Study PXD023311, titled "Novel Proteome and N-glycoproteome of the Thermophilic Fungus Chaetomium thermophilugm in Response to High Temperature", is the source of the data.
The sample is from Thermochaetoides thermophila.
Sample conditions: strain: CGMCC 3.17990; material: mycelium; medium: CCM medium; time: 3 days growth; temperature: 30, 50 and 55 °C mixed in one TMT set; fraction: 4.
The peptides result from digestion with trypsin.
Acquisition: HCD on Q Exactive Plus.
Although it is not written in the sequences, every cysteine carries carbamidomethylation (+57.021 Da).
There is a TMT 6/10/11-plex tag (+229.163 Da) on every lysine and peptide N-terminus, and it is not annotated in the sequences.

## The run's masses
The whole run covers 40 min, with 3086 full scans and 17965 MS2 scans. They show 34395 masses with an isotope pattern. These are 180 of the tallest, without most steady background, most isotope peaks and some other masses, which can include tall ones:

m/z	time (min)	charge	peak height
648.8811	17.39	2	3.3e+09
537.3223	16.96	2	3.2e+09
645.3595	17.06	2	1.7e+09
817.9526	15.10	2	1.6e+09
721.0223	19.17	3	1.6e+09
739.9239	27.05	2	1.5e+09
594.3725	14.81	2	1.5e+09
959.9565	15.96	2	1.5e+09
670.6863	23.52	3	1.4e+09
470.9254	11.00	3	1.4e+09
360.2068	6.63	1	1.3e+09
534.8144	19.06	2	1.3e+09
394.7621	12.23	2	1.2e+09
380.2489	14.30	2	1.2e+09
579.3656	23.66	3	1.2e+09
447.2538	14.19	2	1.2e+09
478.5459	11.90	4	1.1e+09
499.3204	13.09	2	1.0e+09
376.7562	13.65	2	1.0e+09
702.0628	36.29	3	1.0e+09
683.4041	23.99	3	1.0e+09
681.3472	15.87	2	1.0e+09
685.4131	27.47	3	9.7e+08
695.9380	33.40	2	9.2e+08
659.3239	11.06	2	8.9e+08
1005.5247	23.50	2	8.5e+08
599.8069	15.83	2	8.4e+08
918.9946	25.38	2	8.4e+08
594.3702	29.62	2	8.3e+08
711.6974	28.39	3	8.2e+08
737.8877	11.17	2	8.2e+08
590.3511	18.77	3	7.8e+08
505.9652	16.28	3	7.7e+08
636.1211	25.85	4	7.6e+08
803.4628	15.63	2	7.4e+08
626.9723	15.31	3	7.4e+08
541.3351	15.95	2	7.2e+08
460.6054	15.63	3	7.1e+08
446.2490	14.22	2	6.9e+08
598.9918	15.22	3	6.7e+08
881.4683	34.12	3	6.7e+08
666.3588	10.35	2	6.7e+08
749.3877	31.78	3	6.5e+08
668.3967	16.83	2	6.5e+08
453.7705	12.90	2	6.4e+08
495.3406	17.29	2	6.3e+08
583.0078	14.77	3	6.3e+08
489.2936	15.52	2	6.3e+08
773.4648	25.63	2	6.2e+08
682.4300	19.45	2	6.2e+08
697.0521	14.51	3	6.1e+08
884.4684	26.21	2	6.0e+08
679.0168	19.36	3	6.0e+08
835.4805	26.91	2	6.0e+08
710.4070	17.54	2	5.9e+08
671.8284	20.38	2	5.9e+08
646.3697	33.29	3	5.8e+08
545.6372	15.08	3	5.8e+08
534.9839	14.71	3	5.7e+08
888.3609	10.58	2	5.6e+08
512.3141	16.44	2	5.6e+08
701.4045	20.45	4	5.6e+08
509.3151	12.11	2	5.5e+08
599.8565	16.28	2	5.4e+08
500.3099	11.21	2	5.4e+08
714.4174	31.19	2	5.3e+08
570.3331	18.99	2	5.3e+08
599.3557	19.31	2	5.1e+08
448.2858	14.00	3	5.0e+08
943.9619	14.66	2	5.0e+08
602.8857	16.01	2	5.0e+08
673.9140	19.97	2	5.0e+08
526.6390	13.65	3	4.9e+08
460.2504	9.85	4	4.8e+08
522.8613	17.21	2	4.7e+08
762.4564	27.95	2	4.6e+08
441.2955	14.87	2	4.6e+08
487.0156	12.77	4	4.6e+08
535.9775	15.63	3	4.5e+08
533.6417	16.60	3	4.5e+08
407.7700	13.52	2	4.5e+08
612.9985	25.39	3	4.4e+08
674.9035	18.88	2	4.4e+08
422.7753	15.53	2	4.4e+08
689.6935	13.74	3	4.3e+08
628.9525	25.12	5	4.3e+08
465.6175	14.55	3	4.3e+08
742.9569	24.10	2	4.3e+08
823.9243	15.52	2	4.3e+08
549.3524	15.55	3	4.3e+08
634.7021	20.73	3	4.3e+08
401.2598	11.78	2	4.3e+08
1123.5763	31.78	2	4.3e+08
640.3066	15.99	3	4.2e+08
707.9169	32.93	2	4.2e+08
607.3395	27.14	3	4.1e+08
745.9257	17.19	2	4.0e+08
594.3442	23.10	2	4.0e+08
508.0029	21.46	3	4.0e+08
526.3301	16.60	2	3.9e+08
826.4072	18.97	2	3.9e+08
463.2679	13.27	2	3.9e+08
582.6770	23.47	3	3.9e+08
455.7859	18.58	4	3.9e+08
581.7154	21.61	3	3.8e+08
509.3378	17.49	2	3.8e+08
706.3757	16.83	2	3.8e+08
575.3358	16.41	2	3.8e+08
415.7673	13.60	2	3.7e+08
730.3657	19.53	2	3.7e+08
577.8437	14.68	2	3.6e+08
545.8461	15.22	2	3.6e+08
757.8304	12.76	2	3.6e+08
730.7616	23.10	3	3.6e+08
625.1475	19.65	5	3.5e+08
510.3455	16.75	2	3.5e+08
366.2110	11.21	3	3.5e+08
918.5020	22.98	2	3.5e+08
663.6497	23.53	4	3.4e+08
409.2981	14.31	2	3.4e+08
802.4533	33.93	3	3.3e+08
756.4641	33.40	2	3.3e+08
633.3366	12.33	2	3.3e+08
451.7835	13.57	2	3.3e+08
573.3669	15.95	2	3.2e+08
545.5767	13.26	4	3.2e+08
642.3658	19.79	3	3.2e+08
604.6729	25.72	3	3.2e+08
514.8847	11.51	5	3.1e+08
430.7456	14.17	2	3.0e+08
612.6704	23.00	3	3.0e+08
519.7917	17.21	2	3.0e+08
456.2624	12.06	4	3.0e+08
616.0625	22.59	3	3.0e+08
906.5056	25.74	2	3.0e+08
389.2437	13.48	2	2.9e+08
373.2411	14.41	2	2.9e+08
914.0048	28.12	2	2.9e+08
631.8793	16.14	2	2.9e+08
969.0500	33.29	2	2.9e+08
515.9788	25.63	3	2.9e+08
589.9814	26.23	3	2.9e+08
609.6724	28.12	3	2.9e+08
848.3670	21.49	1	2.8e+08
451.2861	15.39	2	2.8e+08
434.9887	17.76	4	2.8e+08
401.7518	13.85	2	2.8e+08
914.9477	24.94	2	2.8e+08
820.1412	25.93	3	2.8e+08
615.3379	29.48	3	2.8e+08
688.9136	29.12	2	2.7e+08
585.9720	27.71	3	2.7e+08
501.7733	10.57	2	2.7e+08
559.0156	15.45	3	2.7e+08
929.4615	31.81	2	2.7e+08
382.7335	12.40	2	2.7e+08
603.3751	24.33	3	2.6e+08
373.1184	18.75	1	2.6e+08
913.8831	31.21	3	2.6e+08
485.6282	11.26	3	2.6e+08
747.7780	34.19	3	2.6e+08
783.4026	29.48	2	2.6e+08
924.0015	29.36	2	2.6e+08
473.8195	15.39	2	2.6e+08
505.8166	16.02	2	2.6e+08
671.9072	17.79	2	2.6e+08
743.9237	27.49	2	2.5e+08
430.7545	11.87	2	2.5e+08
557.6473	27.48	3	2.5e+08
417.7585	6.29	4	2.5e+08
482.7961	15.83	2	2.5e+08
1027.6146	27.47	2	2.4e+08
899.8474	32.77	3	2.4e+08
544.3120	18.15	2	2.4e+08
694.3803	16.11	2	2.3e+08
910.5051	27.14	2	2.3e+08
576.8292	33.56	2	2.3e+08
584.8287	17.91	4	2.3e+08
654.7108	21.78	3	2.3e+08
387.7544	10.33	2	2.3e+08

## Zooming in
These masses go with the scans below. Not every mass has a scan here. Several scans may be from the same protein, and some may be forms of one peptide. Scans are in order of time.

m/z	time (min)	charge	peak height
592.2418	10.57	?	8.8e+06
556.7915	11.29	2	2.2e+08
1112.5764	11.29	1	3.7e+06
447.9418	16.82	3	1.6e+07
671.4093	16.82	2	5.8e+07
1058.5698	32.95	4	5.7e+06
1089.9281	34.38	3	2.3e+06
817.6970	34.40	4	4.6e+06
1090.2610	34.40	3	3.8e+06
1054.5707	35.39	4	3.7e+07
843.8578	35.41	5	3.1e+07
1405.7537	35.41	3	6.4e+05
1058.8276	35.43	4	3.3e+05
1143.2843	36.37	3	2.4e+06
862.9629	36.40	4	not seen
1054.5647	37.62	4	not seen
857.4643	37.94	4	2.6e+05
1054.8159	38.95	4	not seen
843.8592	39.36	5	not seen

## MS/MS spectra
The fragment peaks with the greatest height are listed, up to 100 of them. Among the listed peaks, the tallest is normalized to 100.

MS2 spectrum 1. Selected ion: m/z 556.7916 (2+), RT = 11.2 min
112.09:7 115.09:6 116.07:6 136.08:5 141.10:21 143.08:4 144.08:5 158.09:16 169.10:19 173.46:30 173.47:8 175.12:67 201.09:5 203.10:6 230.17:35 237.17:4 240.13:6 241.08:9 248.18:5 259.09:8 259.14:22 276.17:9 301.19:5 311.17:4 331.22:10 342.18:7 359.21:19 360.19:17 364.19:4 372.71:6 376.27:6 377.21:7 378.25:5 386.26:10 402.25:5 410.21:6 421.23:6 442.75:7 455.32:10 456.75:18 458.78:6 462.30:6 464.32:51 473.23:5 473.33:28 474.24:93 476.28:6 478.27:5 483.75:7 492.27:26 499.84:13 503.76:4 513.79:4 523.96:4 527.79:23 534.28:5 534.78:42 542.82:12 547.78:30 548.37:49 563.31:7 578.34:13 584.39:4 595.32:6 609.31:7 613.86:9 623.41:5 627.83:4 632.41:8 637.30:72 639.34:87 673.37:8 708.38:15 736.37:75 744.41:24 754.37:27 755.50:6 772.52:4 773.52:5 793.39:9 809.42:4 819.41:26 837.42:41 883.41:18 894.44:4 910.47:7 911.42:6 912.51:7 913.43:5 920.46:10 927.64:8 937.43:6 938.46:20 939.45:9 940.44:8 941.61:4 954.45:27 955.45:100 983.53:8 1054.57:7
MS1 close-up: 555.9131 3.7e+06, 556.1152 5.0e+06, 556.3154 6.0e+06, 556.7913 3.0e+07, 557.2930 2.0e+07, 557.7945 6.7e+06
Best candidate: EDYVTTR
Match confidence: near certain, 99%
Source protein: Isocitrate dehydrogenase [NADP] (CTHT_0046180, G0S9K2, Chaetomium thermophilum)
Peak assignments:
| m/z | ion |
|---|---|
| 112.09 | immonium R-NH3 |
| 136.08 | immonium Y |
| 158.09 | y1-NH3 |
| 175.12 | y1 |
| 203.10 | int. TT |
| 230.17 | tag ion |
| 259.14 | y2-NH3 |
| 276.17 | y2 |
| 311.17 | y5-H2O²⁺ |
| 331.22 | a1 |
| 359.21 | b1 |
| 360.19 | y3-NH3 |
| 377.21 | y3 |
| 474.24 | b2 |
| 476.28 | y4 |
| 547.78 | parent-H2O²⁺ |
| 609.31 | a3 |
| 637.30 | b3 |
| 639.34 | y5 |
| 708.38 | a4 |
| 736.37 | b4 |
| 754.37 | y6 |
| 809.42 | a5 |
| 819.41 | b5-H2O |
| 837.42 | b5 |
| 910.47 | a6 |
| 920.46 | b6-H2O |
| 938.46 | b6 |

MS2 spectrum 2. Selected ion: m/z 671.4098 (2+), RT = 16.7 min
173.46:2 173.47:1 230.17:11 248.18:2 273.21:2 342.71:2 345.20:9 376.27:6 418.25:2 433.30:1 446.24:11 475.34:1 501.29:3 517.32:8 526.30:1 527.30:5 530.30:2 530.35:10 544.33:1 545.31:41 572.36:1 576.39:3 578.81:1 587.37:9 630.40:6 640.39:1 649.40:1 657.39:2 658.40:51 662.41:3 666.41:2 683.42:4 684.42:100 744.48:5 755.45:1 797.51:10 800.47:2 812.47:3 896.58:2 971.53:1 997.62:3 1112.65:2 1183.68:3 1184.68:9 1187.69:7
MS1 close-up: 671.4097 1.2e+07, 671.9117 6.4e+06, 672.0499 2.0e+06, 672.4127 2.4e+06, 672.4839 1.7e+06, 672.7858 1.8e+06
Best candidate: DTVIPGPGK
Match confidence: near certain, 99%
Source protein: Isocitrate dehydrogenase [NADP] (CTHT_0046180, G0S9K2, Chaetomium thermophilum)
Peak assignments:
| m/z | ion |
|---|---|
| 230.17 | tag ion |
| 342.71 | y5²⁺ |
| 345.20 | b1 |
| 376.27 | y1 |
| 418.25 | a2 |
| 433.30 | y2 |
| 446.24 | b2 |
| 517.32 | a3 |
| 527.30 | b3-H2O |
| 530.35 | y3 |
| 545.31 | b3 |
| 587.37 | y4 |
| 630.40 | a4 |
| 640.39 | b4-H2O |
| 658.40 | b4 |
| 662.41 | parent-H2O²⁺ |
| 684.42 | y5 |
| 755.45 | b5 |
| 797.51 | y6 |
| 812.47 | b6 |
| 896.58 | y7 |
| 997.62 | y8 |

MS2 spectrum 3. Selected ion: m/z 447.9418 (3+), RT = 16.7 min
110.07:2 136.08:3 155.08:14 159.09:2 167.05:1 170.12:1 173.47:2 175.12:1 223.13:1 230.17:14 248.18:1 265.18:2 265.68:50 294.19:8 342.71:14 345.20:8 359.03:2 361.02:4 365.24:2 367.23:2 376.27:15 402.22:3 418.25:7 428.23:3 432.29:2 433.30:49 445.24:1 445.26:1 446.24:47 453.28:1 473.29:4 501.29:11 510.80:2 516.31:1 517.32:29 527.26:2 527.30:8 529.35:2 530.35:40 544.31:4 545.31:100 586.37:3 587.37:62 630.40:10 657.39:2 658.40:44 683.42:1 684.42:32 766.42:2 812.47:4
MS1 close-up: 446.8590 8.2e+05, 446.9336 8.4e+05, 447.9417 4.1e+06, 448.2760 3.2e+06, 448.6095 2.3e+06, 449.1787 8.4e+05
The same neutral mass as scan 2, at another charge and at about the same time. Shared peaks include that scan's b4, b6, y1, y2, y3, y4, y5 and y5²⁺.
Best candidate: DTVIPGPGK
Match confidence: near certain, 99%
Source protein: Isocitrate dehydrogenase [NADP] (CTHT_0046180, G0S9K2, Chaetomium thermophilum)
Peak assignments:
| m/z | ion |
|---|---|
| 155.08 | int. PG |
| 230.17 | tag ion |
| 265.68 | y3²⁺ |
| 294.19 | y4²⁺ |
| 342.71 | y5²⁺ |
| 345.20 | b1 |
| 376.27 | y1 |
| 418.25 | a2 |
| 428.23 | b2-H2O |
| 433.30 | y2 |
| 446.24 | b2 |
| 517.32 | a3 |
| 527.30 | b3-H2O |
| 530.35 | y3 |
| 545.31 | b3 |
| 587.37 | y4 |
| 630.40 | a4 |
| 658.40 | b4 |
| 684.42 | y5 |
| 812.47 | b6 |

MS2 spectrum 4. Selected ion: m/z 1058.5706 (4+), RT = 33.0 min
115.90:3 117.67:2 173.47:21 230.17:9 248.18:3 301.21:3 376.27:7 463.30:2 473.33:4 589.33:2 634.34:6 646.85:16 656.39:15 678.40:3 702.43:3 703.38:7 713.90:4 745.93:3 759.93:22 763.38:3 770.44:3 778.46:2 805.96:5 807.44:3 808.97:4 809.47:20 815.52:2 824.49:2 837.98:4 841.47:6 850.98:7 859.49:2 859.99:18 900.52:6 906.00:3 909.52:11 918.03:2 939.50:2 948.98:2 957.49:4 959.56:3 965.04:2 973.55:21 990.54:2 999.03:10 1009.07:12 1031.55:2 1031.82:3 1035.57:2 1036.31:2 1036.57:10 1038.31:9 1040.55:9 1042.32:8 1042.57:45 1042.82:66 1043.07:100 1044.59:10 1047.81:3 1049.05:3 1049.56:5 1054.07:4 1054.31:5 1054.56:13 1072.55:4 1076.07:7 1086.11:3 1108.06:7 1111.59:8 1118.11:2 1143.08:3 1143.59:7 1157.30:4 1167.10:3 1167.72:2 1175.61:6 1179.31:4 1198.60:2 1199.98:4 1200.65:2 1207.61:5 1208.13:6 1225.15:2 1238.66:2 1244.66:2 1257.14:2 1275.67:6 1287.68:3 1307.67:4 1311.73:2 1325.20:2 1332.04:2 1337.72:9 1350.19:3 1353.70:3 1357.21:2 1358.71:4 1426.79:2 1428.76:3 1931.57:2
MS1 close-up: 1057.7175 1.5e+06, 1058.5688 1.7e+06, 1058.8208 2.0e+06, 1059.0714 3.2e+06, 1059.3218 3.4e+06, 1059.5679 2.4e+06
Best candidate: AAFDEGKDLLVTVQAAM(ox)GEEAAIDFKENTSK
Match confidence: near certain, 99%
Source protein: Eukaryotic translation initiation factor 5A (CTHT_0029800, G0S8G5, Chaetomium thermophilum)
Peak assignments:
| m/z | ion |
|---|---|
| 230.17 | tag ion |
| 301.21 | b1 |
| 376.27 | y1 |
| 463.30 | y2 |
| 589.33 | b7²⁺ |
| 634.34 | b4 |
| 646.85 | b8²⁺ |
| 656.39 | y7²⁺ |
| 678.40 | y4 |
| 703.38 | b9²⁺ |
| 713.90 | y8²⁺ |
| 759.93 | b10²⁺ |
| 763.38 | b5 |
| 770.44 | y9²⁺ |
| 805.96 | y10²⁺ |
| 807.44 | y5 |
| 809.47 | b11²⁺ |
| 841.47 | y11²⁺ |
| 850.98 | b12-H2O²⁺ |
| 859.99 | b12²⁺ |
| 900.52 | b13-H2O²⁺ |
| 906.00 | y12²⁺ |
| 909.52 | b13²⁺ |
| 965.04 | b14-NH3²⁺ |
| 973.55 | b14²⁺ |
| 999.03 | y14²⁺ |
| 1009.07 | b15²⁺ |
| 1040.55 | y15-CH4SO²⁺ |
| 1042.57 | parent-CH4SO⁴⁺ |
| 1042.82 | parent-CH4SO⁴⁺+i |
| 1043.07 | parent-CH4SO⁴⁺+2i |
| 1044.59 | b16²⁺ |
| 1054.07 | parent-H2O⁴⁺ |
| 1054.31 | parent-NH3⁴⁺ |
| 1054.56 | parent-NH3⁴⁺+i |
| 1072.55 | y15²⁺ |
| 1076.07 | y16-CH4SO²⁺ |
| 1108.06 | y16²⁺ |
| 1111.59 | y17-CH4SO²⁺ |
| 1118.11 | b17²⁺ |
| 1143.59 | y17²⁺ |
| 1175.61 | y18-CH4SO²⁺ |
| 1198.60 | y18-H2O²⁺ |
| 1199.98 | y27³⁺ |
| 1207.61 | y18²⁺ |
| 1225.15 | y19-CH4SO²⁺ |
| 1257.14 | y19²⁺ |
| 1275.67 | b20²⁺ |
| 1307.67 | y20²⁺ |
| 1325.20 | y21-CH4SO²⁺ |
| 1357.21 | y21²⁺ |
| 1426.79 | y8 |

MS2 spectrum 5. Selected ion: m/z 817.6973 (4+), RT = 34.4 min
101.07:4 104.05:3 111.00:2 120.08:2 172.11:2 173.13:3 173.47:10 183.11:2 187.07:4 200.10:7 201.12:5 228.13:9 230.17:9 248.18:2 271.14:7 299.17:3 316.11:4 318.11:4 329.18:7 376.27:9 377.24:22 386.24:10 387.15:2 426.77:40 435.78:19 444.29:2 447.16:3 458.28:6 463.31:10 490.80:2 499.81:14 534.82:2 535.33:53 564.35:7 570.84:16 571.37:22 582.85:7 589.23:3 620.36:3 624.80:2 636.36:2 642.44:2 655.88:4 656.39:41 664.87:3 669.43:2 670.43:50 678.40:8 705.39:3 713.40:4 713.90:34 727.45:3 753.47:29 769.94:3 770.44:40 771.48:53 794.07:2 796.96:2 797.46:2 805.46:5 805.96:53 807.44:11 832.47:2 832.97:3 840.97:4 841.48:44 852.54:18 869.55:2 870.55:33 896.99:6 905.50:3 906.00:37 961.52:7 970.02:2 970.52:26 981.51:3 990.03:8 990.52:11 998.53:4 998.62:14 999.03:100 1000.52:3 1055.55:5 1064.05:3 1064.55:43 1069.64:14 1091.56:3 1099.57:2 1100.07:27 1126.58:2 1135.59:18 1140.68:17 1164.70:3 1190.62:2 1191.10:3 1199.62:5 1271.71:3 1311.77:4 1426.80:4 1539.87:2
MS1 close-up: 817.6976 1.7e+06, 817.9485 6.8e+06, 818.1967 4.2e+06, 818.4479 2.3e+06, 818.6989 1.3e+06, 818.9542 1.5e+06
Compared with scan 4, this peptide measures about 963.49 Da lighter. Shared peaks include that scan's y7²⁺, y8, y8²⁺, y9²⁺, y10²⁺, y11²⁺, y12²⁺ and y14²⁺.
Best candidate: DLLVTVQAAMGEEAAIDFKENTSK
Match confidence: near certain, 99%
Source protein: Eukaryotic translation initiation factor 5A (CTHT_0029800, G0S8G5, Chaetomium thermophilum)
Peak assignments:
| m/z | ion |
|---|---|
| 101.07 | immonium Q |
| 104.05 | immonium M |
| 120.08 | immonium F |
| 172.11 | int. QA-CO |
| 173.13 | int. VT-CO |
| 183.11 | int. VT-H2O |
| 187.07 | int. GE |
| 200.10 | int. QA |
| 201.12 | int. VT |
| 228.13 | int. VQ |
| 230.17 | tag ion |
| 271.14 | int. QAA |
| 299.17 | int. VQA |
| 316.11 | int. GEE |
| 318.11 | int. MGE |
| 329.18 | int. TVQ |
| 376.27 | y1 |
| 387.15 | int. GEEA |
| 447.16 | int. MGEE |
| 458.28 | b2 |
| 463.31 | y2 |
| 564.35 | y3 |
| 571.37 | b3 |
| 582.85 | y6²⁺ |
| 620.36 | int. DFK |
| 642.44 | a4 |
| 656.39 | y7²⁺ |
| 670.43 | b4 |
| 678.40 | y4 |
| 705.39 | y8-NH3²⁺ |
| 713.90 | y8²⁺ |
| 753.47 | b5-H2O |
| 770.44 | y9²⁺ |
| 771.48 | b5 |
| 796.96 | y10-H2O²⁺ |
| 797.46 | y10-H2O²⁺+i |
| 805.96 | y10²⁺ |
| 807.44 | y5 |
| 832.47 | y11-H2O²⁺ |
| 832.97 | y11-NH3²⁺ |
| 841.48 | y11²⁺ |
| 852.54 | b6-H2O |
| 870.55 | b6 |
| 896.99 | y12-H2O²⁺ |
| 906.00 | y12²⁺ |
| 961.52 | y13-H2O²⁺ |
| 970.52 | y13²⁺ |
| 990.03 | y14-H2O²⁺ |
| 990.52 | y14-NH3²⁺ |
| 999.03 | y14²⁺ |
| 1055.55 | y15-H2O²⁺ |
| 1064.55 | y15²⁺ |
| 1069.64 | b8 |
| 1091.56 | y16-NH3²⁺ |
| 1100.07 | y16²⁺ |
| 1126.58 | y17-H2O²⁺ |
| 1135.59 | y17²⁺ |
| 1140.68 | b9 |
| 1164.70 | y6 |
| 1190.62 | y18-H2O²⁺ |
| 1191.10 | y18-NH3²⁺ |
| 1199.62 | y18²⁺ |
| 1271.71 | b10 |
| 1311.77 | y7 |
| 1426.80 | y8 |
| 1539.87 | y9 |

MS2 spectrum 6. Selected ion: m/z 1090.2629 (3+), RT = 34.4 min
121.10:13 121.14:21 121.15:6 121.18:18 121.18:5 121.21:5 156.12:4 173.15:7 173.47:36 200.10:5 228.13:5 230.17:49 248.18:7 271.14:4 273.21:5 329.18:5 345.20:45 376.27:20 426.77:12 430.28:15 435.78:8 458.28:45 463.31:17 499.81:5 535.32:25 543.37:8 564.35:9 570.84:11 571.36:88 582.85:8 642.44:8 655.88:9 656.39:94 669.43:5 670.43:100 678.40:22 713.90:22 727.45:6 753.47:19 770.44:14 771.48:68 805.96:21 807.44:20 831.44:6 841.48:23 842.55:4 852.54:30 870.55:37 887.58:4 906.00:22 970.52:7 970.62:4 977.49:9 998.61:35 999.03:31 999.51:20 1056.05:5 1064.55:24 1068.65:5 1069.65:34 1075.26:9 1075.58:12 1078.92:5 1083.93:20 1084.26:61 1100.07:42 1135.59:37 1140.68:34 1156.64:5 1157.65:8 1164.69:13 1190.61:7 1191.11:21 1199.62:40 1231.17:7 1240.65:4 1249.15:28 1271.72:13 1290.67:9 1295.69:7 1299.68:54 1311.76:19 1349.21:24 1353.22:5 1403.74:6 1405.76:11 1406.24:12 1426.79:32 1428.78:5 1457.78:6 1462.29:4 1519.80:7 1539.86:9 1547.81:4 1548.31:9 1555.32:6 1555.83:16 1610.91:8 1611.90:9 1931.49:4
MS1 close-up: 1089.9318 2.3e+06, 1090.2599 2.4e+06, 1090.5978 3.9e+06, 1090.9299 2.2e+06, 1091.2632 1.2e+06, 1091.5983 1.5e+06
Best candidate: DLLVTVQAAMGEEAAIDFKENTSK picked at isotope +1
Match confidence: near certain, 99%
Source protein: Eukaryotic translation initiation factor 5A (CTHT_0029800, G0S8G5, Chaetomium thermophilum)
Peak assignments:
| m/z | ion |
|---|---|
| 200.10 | int. QA |
| 228.13 | int. VQ |
| 230.17 | tag ion |
| 271.14 | int. QAA |
| 329.18 | int. TVQ |
| 345.20 | b1 |
| 376.27 | y1 |
| 430.28 | a2 |
| 458.28 | b2 |
| 463.31 | y2 |
| 543.37 | a3 |
| 564.35 | y3 |
| 571.36 | b3 |
| 582.85 | y6²⁺ |
| 642.44 | a4 |
| 656.39 | y7²⁺ |
| 670.43 | b4 |
| 678.40 | y4 |
| 713.90 | y8²⁺ |
| 753.47 | b5-H2O |
| 770.44 | y9²⁺ |
| 771.48 | b5 |
| 805.96 | y10²⁺ |
| 807.44 | y5 |
| 841.48 | y11²⁺ |
| 842.55 | a6 |
| 852.54 | b6-H2O |
| 870.55 | b6 |
| 906.00 | y12²⁺ |
| 970.52 | y13²⁺ |
| 998.61 | b7 |
| 999.03 | y14²⁺ |
| 1056.05 | y15-NH3²⁺ |
| 1064.55 | y15²⁺ |
| 1069.65 | b8 |
| 1083.93 | parent-H2O³⁺ |
| 1084.26 | parent-NH3³⁺ |
| 1100.07 | y16²⁺ |
| 1135.59 | y17²⁺ |
| 1140.68 | b9 |
| 1164.69 | y6 |
| 1190.61 | y18-H2O²⁺ |
| 1191.11 | y18-NH3²⁺ |
| 1199.62 | y18²⁺ |
| 1231.17 | b19²⁺ |
| 1240.65 | y19-NH3²⁺ |
| 1249.15 | y19²⁺ |
| 1271.72 | b10 |
| 1290.67 | y20-H2O²⁺ |
| 1295.69 | b20²⁺ |
| 1299.68 | y20²⁺ |
| 1311.76 | y7 |
| 1349.21 | y21²⁺ |
| 1405.76 | y22²⁺ |
| 1426.79 | y8 |
| 1457.78 | b12 |
| 1462.29 | y23²⁺ |
| 1539.86 | y9 |
| 1610.91 | y10 |

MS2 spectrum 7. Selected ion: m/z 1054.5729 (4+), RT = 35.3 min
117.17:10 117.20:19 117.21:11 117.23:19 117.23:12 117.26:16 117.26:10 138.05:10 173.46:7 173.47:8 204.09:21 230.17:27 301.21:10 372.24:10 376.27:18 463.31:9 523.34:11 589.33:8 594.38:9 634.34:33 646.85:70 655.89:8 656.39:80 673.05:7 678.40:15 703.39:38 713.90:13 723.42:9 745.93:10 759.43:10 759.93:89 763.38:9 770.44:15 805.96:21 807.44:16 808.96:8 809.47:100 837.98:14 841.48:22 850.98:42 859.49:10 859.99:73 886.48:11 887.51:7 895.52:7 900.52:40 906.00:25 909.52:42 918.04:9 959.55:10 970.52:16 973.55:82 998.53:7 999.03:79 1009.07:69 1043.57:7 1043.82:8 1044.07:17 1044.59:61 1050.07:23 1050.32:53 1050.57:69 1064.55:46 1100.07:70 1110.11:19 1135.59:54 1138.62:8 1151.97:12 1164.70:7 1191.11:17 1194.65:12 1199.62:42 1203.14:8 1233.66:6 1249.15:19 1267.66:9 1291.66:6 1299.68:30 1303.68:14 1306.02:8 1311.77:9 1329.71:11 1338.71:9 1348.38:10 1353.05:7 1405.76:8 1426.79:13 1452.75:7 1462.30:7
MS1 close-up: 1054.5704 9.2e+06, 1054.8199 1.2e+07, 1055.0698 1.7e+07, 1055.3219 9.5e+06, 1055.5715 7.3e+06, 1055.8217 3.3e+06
Against scan 4, the neutral mass is about 15.99 Da lighter. The peaks in common include that scan's y7²⁺, y8, y8²⁺, y9²⁺, y10²⁺, y11²⁺, y12²⁺ and y14²⁺. Moved by the same mass, divided by the ion's charge: that scan's b17²⁺ to 1110.11, b20²⁺ to 1267.66, y15²⁺ to 1064.55, y16²⁺ to 1100.07, y17²⁺ to 1135.59.
Best candidate: AAFDEGKDLLVTVQAAMGEEAAIDFKENTSK
Match confidence: near certain, 99%
Source protein: Eukaryotic translation initiation factor 5A (CTHT_0029800, G0S8G5, Chaetomium thermophilum)
Peak assignments:
| m/z | ion |
|---|---|
| 230.17 | tag ion |
| 301.21 | b1 |
| 372.24 | b2 |
| 376.27 | y1 |
| 463.31 | y2 |
| 589.33 | b7²⁺ |
| 634.34 | b4 |
| 646.85 | b8²⁺ |
| 656.39 | y7²⁺ |
| 678.40 | y4 |
| 703.39 | b9²⁺ |
| 713.90 | y8²⁺ |
| 759.93 | b10²⁺ |
| 763.38 | b5 |
| 770.44 | y9²⁺ |
| 805.96 | y10²⁺ |
| 807.44 | y5 |
| 809.47 | b11²⁺ |
| 841.48 | y11²⁺ |
| 850.98 | b12-H2O²⁺ |
| 859.99 | b12²⁺ |
| 900.52 | b13-H2O²⁺ |
| 906.00 | y12²⁺ |
| 909.52 | b13²⁺ |
| 970.52 | y13²⁺ |
| 973.55 | b14²⁺ |
| 999.03 | y14²⁺ |
| 1009.07 | b15²⁺ |
| 1044.59 | b16²⁺ |
| 1050.07 | parent-H2O⁴⁺ |
| 1050.32 | parent-NH3⁴⁺ |
| 1050.57 | parent-NH3⁴⁺+i |
| 1064.55 | y15²⁺ |
| 1100.07 | y16²⁺ |
| 1110.11 | b17²⁺ |
| 1135.59 | y17²⁺ |
| 1138.62 | b18²⁺ |
| 1164.70 | y6 |
| 1191.11 | y18-NH3²⁺ |
| 1194.65 | y27³⁺ |
| 1199.62 | y18²⁺ |
| 1203.14 | b19²⁺ |
| 1249.15 | y19²⁺ |
| 1267.66 | b20²⁺ |
| 1299.68 | y20²⁺ |
| 1311.77 | y7 |
| 1338.71 | b22²⁺ |
| 1405.76 | b9 |
| 1426.79 | y8 |
| 1452.75 | b24²⁺ |
| 1462.30 | y23²⁺ |

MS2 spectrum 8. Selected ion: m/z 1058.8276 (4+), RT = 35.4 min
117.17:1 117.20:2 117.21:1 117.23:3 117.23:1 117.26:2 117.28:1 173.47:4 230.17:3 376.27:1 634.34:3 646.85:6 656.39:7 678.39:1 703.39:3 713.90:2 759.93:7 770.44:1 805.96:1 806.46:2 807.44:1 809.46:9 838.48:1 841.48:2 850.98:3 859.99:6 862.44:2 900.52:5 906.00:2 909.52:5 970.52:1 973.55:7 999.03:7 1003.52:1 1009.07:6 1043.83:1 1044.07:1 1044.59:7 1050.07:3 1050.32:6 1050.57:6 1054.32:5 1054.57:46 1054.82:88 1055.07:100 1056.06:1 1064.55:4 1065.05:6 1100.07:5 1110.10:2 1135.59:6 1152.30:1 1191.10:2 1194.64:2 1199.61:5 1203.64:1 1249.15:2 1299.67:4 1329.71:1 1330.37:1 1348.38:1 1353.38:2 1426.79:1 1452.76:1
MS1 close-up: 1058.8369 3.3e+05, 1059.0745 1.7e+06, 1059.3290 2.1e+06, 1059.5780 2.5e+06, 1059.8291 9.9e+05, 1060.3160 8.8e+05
Best candidate: AAFDEGKDLLVTVQAAM(ox)GEEAAIDFKENTSK picked at isotope +1
Match confidence: very likely, 90%
Source protein: Eukaryotic translation initiation factor 5A (CTHT_0029800, G0S8G5, Chaetomium thermophilum)
Peak assignments:
| m/z | ion |
|---|---|
| 230.17 | tag ion |
| 376.27 | y1 |
| 634.34 | b4 |
| 646.85 | b8²⁺ |
| 656.39 | y7²⁺ |
| 678.39 | y4 |
| 703.39 | b9²⁺ |
| 713.90 | y8²⁺ |
| 759.93 | b10²⁺ |
| 770.44 | y9²⁺ |
| 805.96 | y10²⁺ |
| 806.46 | y10²⁺+i |
| 807.44 | y5 |
| 809.46 | b11²⁺ |
| 841.48 | y11²⁺ |
| 850.98 | b12-H2O²⁺ |
| 859.99 | b12²⁺ |
| 900.52 | b13-H2O²⁺ |
| 906.00 | y12²⁺ |
| 909.52 | b13²⁺ |
| 970.52 | y13²⁺ |
| 973.55 | b14²⁺ |
| 999.03 | y14²⁺ |
| 1009.07 | b15²⁺ |
| 1044.59 | b16²⁺ |
| 1426.79 | y8 |

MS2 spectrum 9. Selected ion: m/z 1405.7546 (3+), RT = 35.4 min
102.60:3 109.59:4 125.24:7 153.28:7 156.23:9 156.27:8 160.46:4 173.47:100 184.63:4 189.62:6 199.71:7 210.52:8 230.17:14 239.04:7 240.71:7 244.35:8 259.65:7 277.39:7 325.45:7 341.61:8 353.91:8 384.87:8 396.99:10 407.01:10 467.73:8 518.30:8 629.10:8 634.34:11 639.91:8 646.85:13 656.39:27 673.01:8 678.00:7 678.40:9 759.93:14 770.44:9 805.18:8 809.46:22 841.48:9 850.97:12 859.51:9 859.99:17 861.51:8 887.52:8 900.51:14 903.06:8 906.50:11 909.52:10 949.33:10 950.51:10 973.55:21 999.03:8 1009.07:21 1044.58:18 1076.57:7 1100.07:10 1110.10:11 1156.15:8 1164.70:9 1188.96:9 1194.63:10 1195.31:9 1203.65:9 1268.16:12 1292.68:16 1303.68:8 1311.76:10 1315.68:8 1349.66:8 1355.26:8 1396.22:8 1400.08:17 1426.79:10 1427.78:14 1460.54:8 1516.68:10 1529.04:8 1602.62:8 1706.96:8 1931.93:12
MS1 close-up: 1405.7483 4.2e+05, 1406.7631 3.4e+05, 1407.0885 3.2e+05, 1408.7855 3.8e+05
Same neutral mass as scan 7, in a different charge state and at about the same time. Shared peaks include that scan's y6, y7, y7²⁺, y8, y9²⁺, y11²⁺, y14²⁺ and y16²⁺.
Best candidate: AAFDEGKDLLVTVQAAMGEEAAIDFKENTSK
Match confidence: near certain, 99%
Source protein: Eukaryotic translation initiation factor 5A (CTHT_0029800, G0S8G5, Chaetomium thermophilum)
Peak assignments:
| m/z | ion |
|---|---|
| 230.17 | tag ion |
| 634.34 | b4 |
| 646.85 | b8²⁺ |
| 656.39 | y7²⁺ |
| 678.40 | y4 |
| 759.93 | b10²⁺ |
| 770.44 | y9²⁺ |
| 809.46 | b11²⁺ |
| 841.48 | y11²⁺ |
| 850.97 | b12-H2O²⁺ |
| 859.99 | b12²⁺ |
| 900.51 | b13-H2O²⁺ |
| 909.52 | b13²⁺ |
| 973.55 | b14²⁺ |
| 999.03 | y14²⁺ |
| 1009.07 | b15²⁺ |
| 1044.58 | b16²⁺ |
| 1100.07 | y16²⁺ |
| 1110.10 | b17²⁺ |
| 1164.70 | y6 |
| 1194.63 | b19-NH3²⁺ |
| 1292.68 | b8 |
| 1311.76 | y7 |
| 1400.08 | parent-NH3³⁺ |
| 1426.79 | y8 |
| 1427.78 | y8+i |

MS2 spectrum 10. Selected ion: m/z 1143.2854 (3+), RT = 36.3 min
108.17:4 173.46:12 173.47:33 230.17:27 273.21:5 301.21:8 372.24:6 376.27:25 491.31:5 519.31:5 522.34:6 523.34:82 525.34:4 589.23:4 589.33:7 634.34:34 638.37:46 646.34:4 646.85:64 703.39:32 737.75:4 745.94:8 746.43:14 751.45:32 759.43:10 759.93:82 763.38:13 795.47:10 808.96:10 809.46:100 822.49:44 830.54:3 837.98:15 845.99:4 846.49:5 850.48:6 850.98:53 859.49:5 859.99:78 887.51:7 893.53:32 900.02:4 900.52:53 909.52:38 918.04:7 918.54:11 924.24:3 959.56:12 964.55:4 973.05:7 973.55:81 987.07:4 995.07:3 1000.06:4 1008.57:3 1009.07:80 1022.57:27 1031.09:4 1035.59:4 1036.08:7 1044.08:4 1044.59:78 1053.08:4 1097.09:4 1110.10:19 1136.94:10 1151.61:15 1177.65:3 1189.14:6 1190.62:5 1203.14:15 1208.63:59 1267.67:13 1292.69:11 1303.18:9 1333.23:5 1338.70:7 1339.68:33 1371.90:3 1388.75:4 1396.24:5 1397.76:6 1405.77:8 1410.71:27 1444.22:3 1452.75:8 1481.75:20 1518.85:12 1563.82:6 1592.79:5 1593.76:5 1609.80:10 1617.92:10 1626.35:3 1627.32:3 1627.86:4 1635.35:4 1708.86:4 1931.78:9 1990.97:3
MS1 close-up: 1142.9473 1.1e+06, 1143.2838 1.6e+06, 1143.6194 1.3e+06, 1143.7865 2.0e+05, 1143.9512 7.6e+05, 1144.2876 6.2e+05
Best candidate: AAFDEGKDLLVTVQAAMGEEAAIDFK picked at isotope +1
Match confidence: near certain, 99%
Source protein: Eukaryotic translation initiation factor 5A (CTHT_0029800, G0S8G5, Chaetomium thermophilum)
Peak assignments:
| m/z | ion |
|---|---|
| 230.17 | tag ion |
| 273.21 | a1 |
| 301.21 | b1 |
| 372.24 | b2 |
| 376.27 | y1 |
| 491.31 | a3 |
| 519.31 | b3 |
| 523.34 | y2 |
| 589.33 | b7²⁺ |
| 634.34 | b4 |
| 638.37 | y3 |
| 646.85 | b8²⁺ |
| 703.39 | b9²⁺ |
| 751.45 | y4 |
| 759.93 | b10²⁺ |
| 763.38 | b5 |
| 809.46 | b11²⁺ |
| 822.49 | y5 |
| 850.98 | b12-H2O²⁺ |
| 859.99 | b12²⁺ |
| 893.53 | y6 |
| 900.52 | b13-H2O²⁺ |
| 909.52 | b13²⁺ |
| 964.55 | b14-H2O²⁺ |
| 973.55 | b14²⁺ |
| 1000.06 | b15-H2O²⁺ |
| 1009.07 | b15²⁺ |
| 1022.57 | y7 |
| 1035.59 | b16-H2O²⁺ |
| 1036.08 | b16-NH3²⁺ |
| 1044.59 | b16²⁺ |
| 1110.10 | b17²⁺ |
| 1136.94 | parent-H2O³⁺ |
| 1151.61 | y8 |
| 1177.65 | b7 |
| 1190.62 | y9-H2O |
| 1203.14 | b19²⁺ |
| 1208.63 | y9 |
| 1267.67 | b20²⁺ |
| 1292.69 | b8 |
| 1303.18 | b21²⁺ |
| 1338.70 | b22²⁺ |
| 1339.68 | y10 |
| 1388.75 | b9-NH3 |
| 1405.77 | b9 |
| 1410.71 | y11 |
| 1452.75 | b24²⁺ |
| 1481.75 | y12 |
| 1518.85 | b10 |
| 1563.82 | y25²⁺ |
| 1609.80 | y13 |
| 1617.92 | b11 |
| 1708.86 | y14 |

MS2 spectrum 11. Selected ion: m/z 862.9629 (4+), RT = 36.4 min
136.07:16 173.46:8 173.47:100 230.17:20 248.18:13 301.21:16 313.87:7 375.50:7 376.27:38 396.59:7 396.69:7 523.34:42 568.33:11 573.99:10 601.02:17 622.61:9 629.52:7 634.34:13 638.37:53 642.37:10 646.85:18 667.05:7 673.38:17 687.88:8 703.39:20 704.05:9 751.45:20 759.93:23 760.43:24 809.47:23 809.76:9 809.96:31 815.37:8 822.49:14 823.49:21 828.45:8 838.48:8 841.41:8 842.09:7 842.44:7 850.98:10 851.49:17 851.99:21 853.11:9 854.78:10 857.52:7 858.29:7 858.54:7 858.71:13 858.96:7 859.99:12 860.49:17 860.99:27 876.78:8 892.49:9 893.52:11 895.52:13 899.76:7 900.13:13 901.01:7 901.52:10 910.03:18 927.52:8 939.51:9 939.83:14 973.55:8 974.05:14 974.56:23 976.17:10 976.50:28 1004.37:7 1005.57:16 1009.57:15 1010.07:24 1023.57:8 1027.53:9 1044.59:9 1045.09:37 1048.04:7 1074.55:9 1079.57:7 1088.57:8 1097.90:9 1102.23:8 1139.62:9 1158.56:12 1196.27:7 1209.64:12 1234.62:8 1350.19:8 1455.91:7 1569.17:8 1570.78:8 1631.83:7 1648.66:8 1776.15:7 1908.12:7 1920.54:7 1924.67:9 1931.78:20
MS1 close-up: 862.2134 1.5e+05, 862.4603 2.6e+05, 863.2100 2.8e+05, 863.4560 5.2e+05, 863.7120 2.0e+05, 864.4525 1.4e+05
Against scan 9, this peptide measures about 766.42 Da lighter. The peaks in common include scan 9's b4, b8²⁺, b10²⁺, b11²⁺, b12²⁺, b14²⁺ and b16²⁺.
Best candidate: AAFDEGKDLLVTVQAAMGEEAAIDFK with a sodium ion in place of a proton (+21.982 Da); the site is not settled
Match confidence: very likely, 90%
Source protein: Eukaryotic translation initiation factor 5A (CTHT_0029800, G0S8G5, Chaetomium thermophilum)
Peak assignments:
| m/z | ion |
|---|---|
| 230.17 | tag ion |
| 301.21 | b1 |
| 376.27 | y1 |
| 523.34 | y2 |
| 634.34 | b4 |
| 638.37 | y3 |
| 646.85 | b8²⁺ |
| 703.39 | b9²⁺ |
| 751.45 | y4 |
| 759.93 | b10²⁺ |
| 760.43 | b10²⁺+i |
| 809.47 | b11²⁺ |
| 809.96 | b11²⁺+i |
| 822.49 | y5 |
| 850.98 | b12-H2O²⁺ |
| 851.49 | b12-H2O²⁺+i |
| 851.99 | b12-H2O²⁺+2i |
| 858.71 | parent-NH3⁴⁺ |
| 858.96 | parent-NH3⁴⁺+i |
| 859.99 | b12²⁺ |
| 860.49 | b12²⁺+i |
| 860.99 | b12²⁺+2i |
| 893.52 | y6 |
| 901.01 | b13-NH3²⁺ |
| 901.52 | b13-NH3²⁺+i |
| 973.55 | b14²⁺ |
| 974.05 | b14²⁺+i |
| 974.56 | b14²⁺+2i |
| 1044.59 | b16²⁺ |

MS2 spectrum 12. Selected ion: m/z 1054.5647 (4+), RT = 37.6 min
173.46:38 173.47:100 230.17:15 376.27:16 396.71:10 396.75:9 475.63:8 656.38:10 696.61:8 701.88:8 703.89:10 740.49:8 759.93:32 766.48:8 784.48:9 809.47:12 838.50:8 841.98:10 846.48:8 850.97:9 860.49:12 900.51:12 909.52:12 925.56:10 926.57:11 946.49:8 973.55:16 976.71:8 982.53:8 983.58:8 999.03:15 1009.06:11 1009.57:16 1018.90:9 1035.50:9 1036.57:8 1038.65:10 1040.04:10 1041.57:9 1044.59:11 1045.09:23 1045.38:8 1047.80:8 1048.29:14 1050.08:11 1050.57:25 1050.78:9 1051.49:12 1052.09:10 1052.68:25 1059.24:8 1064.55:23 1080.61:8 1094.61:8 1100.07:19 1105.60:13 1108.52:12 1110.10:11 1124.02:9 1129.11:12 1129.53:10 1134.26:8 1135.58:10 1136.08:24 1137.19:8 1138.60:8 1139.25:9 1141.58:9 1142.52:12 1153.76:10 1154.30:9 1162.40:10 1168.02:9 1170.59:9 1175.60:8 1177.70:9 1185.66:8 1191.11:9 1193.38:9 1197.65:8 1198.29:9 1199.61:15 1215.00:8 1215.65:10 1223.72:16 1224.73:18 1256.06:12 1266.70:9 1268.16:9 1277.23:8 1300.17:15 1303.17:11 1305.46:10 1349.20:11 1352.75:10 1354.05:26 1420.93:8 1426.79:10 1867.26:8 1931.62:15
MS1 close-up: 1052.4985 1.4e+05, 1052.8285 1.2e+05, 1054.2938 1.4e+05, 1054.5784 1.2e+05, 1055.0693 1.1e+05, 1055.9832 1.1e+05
The same neutral mass as scan 9, in a different charge state, but 2 min later. The peaks in common include that scan's b14²⁺, b15²⁺, b16²⁺, b17²⁺, y7²⁺, y8, y14²⁺ and y16²⁺.
Best candidate: AAFDEGKDLLVTVQAAMGEEAAIDFKENTSK
Match confidence: very likely, 90%
Source protein: Eukaryotic translation initiation factor 5A (CTHT_0029800, G0S8G5, Chaetomium thermophilum)
Peak assignments:
| m/z | ion |
|---|---|
| 230.17 | tag ion |
| 376.27 | y1 |
| 656.38 | y7²⁺ |
| 759.93 | b10²⁺ |
| 809.47 | b11²⁺ |
| 850.97 | b12-H2O²⁺ |
| 900.51 | b13-H2O²⁺ |
| 909.52 | b13²⁺ |
| 973.55 | b14²⁺ |
| 999.03 | y14²⁺ |
| 1009.06 | b15²⁺ |
| 1009.57 | b15²⁺+i |
| 1044.59 | b16²⁺ |
| 1045.09 | b16²⁺+i |
| 1064.55 | y15²⁺ |
| 1100.07 | y16²⁺ |
| 1110.10 | b17²⁺ |
| 1135.58 | y17²⁺ |
| 1136.08 | y17²⁺+i |
| 1191.11 | y18-NH3²⁺ |
| 1199.61 | y18²⁺ |
| 1303.17 | b21²⁺ |
| 1349.20 | y21²⁺ |
| 1426.79 | y8 |

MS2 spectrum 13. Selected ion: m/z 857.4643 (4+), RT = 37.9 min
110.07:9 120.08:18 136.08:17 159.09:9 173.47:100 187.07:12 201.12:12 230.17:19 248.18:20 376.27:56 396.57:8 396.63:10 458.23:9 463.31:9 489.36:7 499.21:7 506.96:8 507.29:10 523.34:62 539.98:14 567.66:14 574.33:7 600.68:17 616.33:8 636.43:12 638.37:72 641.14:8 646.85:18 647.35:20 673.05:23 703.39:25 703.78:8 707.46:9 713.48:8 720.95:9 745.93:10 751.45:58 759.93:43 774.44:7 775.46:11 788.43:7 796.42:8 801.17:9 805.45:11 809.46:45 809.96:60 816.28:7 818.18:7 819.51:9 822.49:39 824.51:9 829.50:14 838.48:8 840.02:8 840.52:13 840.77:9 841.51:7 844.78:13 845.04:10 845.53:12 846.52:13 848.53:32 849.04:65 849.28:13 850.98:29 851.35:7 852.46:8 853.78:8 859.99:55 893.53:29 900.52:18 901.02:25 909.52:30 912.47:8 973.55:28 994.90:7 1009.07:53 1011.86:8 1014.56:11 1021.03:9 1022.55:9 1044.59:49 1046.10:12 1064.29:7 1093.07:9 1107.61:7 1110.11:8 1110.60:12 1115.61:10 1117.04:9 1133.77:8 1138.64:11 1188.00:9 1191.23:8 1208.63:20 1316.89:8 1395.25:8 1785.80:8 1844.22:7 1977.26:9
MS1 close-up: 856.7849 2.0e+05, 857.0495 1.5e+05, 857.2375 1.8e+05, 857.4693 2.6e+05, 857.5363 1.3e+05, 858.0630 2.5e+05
Compared with scan 11, the neutral mass is about 21.99 Da lighter. Shared peaks include that scan's b14²⁺, b16²⁺, y1, y2, y3, y4, y5 and y6.
Best candidate: AAFDEGKDLLVTVQAAMGEEAAIDFK
Match confidence: near certain, 99%
Source protein: Eukaryotic translation initiation factor 5A (CTHT_0029800, G0S8G5, Chaetomium thermophilum)
Peak assignments:
| m/z | ion |
|---|---|
| 120.08 | immonium F |
| 187.07 | int. EG |
| 201.12 | int. VT |
| 230.17 | tag ion |
| 376.27 | y1 |
| 523.34 | y2 |
| 616.33 | b4-H2O |
| 638.37 | y3 |
| 646.85 | b8²⁺ |
| 647.35 | b8²⁺+i |
| 703.39 | b9²⁺ |
| 751.45 | y4 |
| 759.93 | b10²⁺ |
| 809.46 | b11²⁺ |
| 809.96 | b11²⁺+i |
| 822.49 | y5 |
| 850.98 | b12-H2O²⁺ |
| 859.99 | b12²⁺ |
| 893.53 | y6 |
| 900.52 | b13-H2O²⁺ |
| 901.02 | b13-NH3²⁺ |
| 909.52 | b13²⁺ |
| 973.55 | b14²⁺ |
| 1009.07 | b15²⁺ |
| 1044.59 | b16²⁺ |
| 1110.11 | b17²⁺ |
| 1110.60 | b17²⁺+i |
| 1208.63 | y9 |
| 1395.25 | b23²⁺ |

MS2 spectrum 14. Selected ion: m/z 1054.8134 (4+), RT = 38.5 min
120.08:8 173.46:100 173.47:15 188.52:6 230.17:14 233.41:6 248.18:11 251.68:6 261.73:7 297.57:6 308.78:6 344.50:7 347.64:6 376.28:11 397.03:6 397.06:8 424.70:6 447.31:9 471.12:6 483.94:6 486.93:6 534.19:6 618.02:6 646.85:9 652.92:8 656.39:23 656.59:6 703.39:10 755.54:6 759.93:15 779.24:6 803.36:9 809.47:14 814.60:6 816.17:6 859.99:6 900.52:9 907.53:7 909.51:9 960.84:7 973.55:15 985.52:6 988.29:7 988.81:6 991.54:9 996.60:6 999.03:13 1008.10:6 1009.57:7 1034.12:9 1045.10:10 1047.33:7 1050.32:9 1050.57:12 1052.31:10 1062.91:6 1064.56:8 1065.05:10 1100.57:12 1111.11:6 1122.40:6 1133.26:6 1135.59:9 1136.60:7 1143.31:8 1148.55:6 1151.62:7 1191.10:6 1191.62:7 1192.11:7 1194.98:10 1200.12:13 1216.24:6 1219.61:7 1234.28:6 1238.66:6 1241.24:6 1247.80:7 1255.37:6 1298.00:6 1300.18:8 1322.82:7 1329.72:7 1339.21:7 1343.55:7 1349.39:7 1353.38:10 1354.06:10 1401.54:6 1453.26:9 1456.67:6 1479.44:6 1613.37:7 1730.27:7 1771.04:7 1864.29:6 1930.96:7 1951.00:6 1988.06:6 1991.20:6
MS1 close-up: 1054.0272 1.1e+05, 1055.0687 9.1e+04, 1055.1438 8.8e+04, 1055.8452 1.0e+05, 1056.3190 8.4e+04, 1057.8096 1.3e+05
Compared with scan 7, the neutral mass is about 0.96 Da heavier. Recurring here: scan 7's b11²⁺, b12²⁺, b13²⁺, y1, y7²⁺, y14²⁺, y15²⁺ and y17²⁺. Moved by the same mass, divided by the ion's charge: that scan's b15²⁺ to 1009.57, b22²⁺ to 1339.21, b24²⁺ to 1453.26, y18²⁺ to 1200.12, y20²⁺ to 1300.18.
Best candidate: AAFDEGKDLLVTVQ(deam)AAMGEEAAIDFKENTSK
Match confidence: likely, 65%
Could also be: AAFDEGKDLLVTVQAAMGEEAAIDFKENTSK picked at isotope +1 [long shot, 5%]
Deamidation and a 13C precursor both add about 1 Da.
Source protein: Eukaryotic translation initiation factor 5A (CTHT_0029800, G0S8G5, Chaetomium thermophilum), if the peptide is right
Peak assignments (best match):
| m/z | ion |
|---|---|
| 120.08 | immonium F |
| 230.17 | tag ion |
| 376.28 | y1 |
| 646.85 | b8²⁺ |
| 656.39 | y7²⁺ |
| 703.39 | b9²⁺ |
| 759.93 | b10²⁺ |
| 809.47 | b11²⁺ |
| 859.99 | b12²⁺ |
| 900.52 | b13-H2O²⁺ |
| 909.51 | b13²⁺ |
| 999.03 | y14²⁺ |
| 1009.57 | b15²⁺ |
| 1045.10 | b16²⁺ |
| 1050.32 | parent-H2O⁴⁺ |
| 1050.57 | parent-NH3⁴⁺ |
| 1064.56 | y15²⁺ |
| 1135.59 | y17²⁺ |
| 1191.10 | y18-H2O²⁺ |
| 1194.98 | y27³⁺ |
| 1200.12 | y18²⁺ |
| 1300.18 | y20²⁺ |
| 1339.21 | b22²⁺ |
| 1453.26 | b24²⁺ |

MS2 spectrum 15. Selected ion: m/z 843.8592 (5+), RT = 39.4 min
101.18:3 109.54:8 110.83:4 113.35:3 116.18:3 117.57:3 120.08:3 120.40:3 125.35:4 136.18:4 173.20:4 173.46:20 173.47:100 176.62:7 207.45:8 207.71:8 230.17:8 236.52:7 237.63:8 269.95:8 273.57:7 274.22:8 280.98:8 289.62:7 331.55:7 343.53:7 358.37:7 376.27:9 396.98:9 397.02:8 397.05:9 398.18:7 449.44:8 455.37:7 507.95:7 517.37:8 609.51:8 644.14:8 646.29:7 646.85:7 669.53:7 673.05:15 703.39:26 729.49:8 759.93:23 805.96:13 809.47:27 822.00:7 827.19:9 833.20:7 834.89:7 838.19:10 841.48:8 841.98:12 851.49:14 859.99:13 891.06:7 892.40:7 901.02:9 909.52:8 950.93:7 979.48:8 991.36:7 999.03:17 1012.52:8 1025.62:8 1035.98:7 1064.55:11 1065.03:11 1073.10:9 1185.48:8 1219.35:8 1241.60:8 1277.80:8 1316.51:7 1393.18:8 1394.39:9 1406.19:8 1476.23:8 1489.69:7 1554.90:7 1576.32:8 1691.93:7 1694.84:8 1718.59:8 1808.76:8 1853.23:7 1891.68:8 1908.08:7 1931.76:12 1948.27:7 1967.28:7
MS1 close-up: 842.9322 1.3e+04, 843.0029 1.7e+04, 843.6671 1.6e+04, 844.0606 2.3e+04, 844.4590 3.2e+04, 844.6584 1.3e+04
Same neutral mass as scan 7, in a different charge state, but 4 min later. The peaks in common include scan 7's b11²⁺, b12²⁺, b13²⁺, y1, y10²⁺, y11²⁺, y14²⁺ and y15²⁺.
Best candidate: AAFDEGKDLLVTVQAAMGEEAAIDFKENTSK
Match confidence: very likely, 90%
Source protein: Eukaryotic translation initiation factor 5A (CTHT_0029800, G0S8G5, Chaetomium thermophilum)
Peak assignments:
| m/z | ion |
|---|---|
| 120.08 | immonium F |
| 230.17 | tag ion |
| 376.27 | y1 |
| 646.85 | b8²⁺ |
| 703.39 | b9²⁺ |
| 759.93 | b10²⁺ |
| 805.96 | y10²⁺ |
| 809.47 | b11²⁺ |
| 841.48 | y11²⁺ |
| 841.98 | y11²⁺+i |
| 859.99 | b12²⁺ |
| 909.52 | b13²⁺ |
| 999.03 | y14²⁺ |
| 1064.55 | y15²⁺ |

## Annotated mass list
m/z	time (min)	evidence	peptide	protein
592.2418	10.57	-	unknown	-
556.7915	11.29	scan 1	EDYVTTR	Isocitrate dehydrogenase [NADP] (G0S9K2)
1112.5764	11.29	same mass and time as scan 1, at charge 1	EDYVTTR	Isocitrate dehydrogenase [NADP] (G0S9K2)
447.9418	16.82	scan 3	DTVIPGPGK	Isocitrate dehydrogenase [NADP] (G0S9K2)
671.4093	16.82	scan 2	DTVIPGPGK	Isocitrate dehydrogenase [NADP] (G0S9K2)
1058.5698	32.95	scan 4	AAFDEGKDLLVTVQAAM(ox)GEEAAIDFKENTSK	Eukaryotic translation initiation factor 5A (G0S8G5)
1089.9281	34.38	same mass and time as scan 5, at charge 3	DLLVTVQAAMGEEAAIDFKENTSK	Eukaryotic translation initiation factor 5A (G0S8G5)
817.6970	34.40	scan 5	DLLVTVQAAMGEEAAIDFKENTSK	Eukaryotic translation initiation factor 5A (G0S8G5)
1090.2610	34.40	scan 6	DLLVTVQAAMGEEAAIDFKENTSK picked at isotope +1	Eukaryotic translation initiation factor 5A (G0S8G5)
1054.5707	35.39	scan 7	AAFDEGKDLLVTVQAAMGEEAAIDFKENTSK	Eukaryotic translation initiation factor 5A (G0S8G5)
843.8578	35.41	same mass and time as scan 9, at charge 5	AAFDEGKDLLVTVQAAMGEEAAIDFKENTSK	Eukaryotic translation initiation factor 5A (G0S8G5)
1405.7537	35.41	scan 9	AAFDEGKDLLVTVQAAMGEEAAIDFKENTSK	Eukaryotic translation initiation factor 5A (G0S8G5)
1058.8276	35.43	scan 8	AAFDEGKDLLVTVQAAM(ox)GEEAAIDFKENTSK picked at isotope +1	Eukaryotic translation initiation factor 5A (G0S8G5)
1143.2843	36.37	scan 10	AAFDEGKDLLVTVQAAMGEEAAIDFK picked at isotope +1	Eukaryotic translation initiation factor 5A (G0S8G5)
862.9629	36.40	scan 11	AAFDEGKDLLVTVQAAMGEEAAIDFK and a sodium ion in place of a proton (+21.982 Da), position not fixed by the fragments	Eukaryotic translation initiation factor 5A (G0S8G5)
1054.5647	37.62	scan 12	AAFDEGKDLLVTVQAAMGEEAAIDFKENTSK	Eukaryotic translation initiation factor 5A (G0S8G5)
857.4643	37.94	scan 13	AAFDEGKDLLVTVQAAMGEEAAIDFK	Eukaryotic translation initiation factor 5A (G0S8G5)
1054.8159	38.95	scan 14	AAFDEGKDLLVTVQ(deam)AAMGEEAAIDFKENTSK (uncertain)	Eukaryotic translation initiation factor 5A (G0S8G5), if the peptide is right
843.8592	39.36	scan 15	AAFDEGKDLLVTVQAAMGEEAAIDFKENTSK	Eukaryotic translation initiation factor 5A (G0S8G5)

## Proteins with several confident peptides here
- Scans 1, 2 and 3: 2 peptides of Isocitrate dehydrogenase [NADP] (CTHT_0046180, G0S9K2, Chaetomium thermophilum). These scans cover residues 212-220 and 455-461 of its 482 residues.
- Scans 4, 5, 6, 7, 8, 9, 10, 11, 12, 13 and 15: 3 peptides of Eukaryotic translation initiation factor 5A (CTHT_0029800, G0S8G5, Chaetomium thermophilum). These scans cover residues 130-160 of its 160 residues. Scan 14 may belong here too.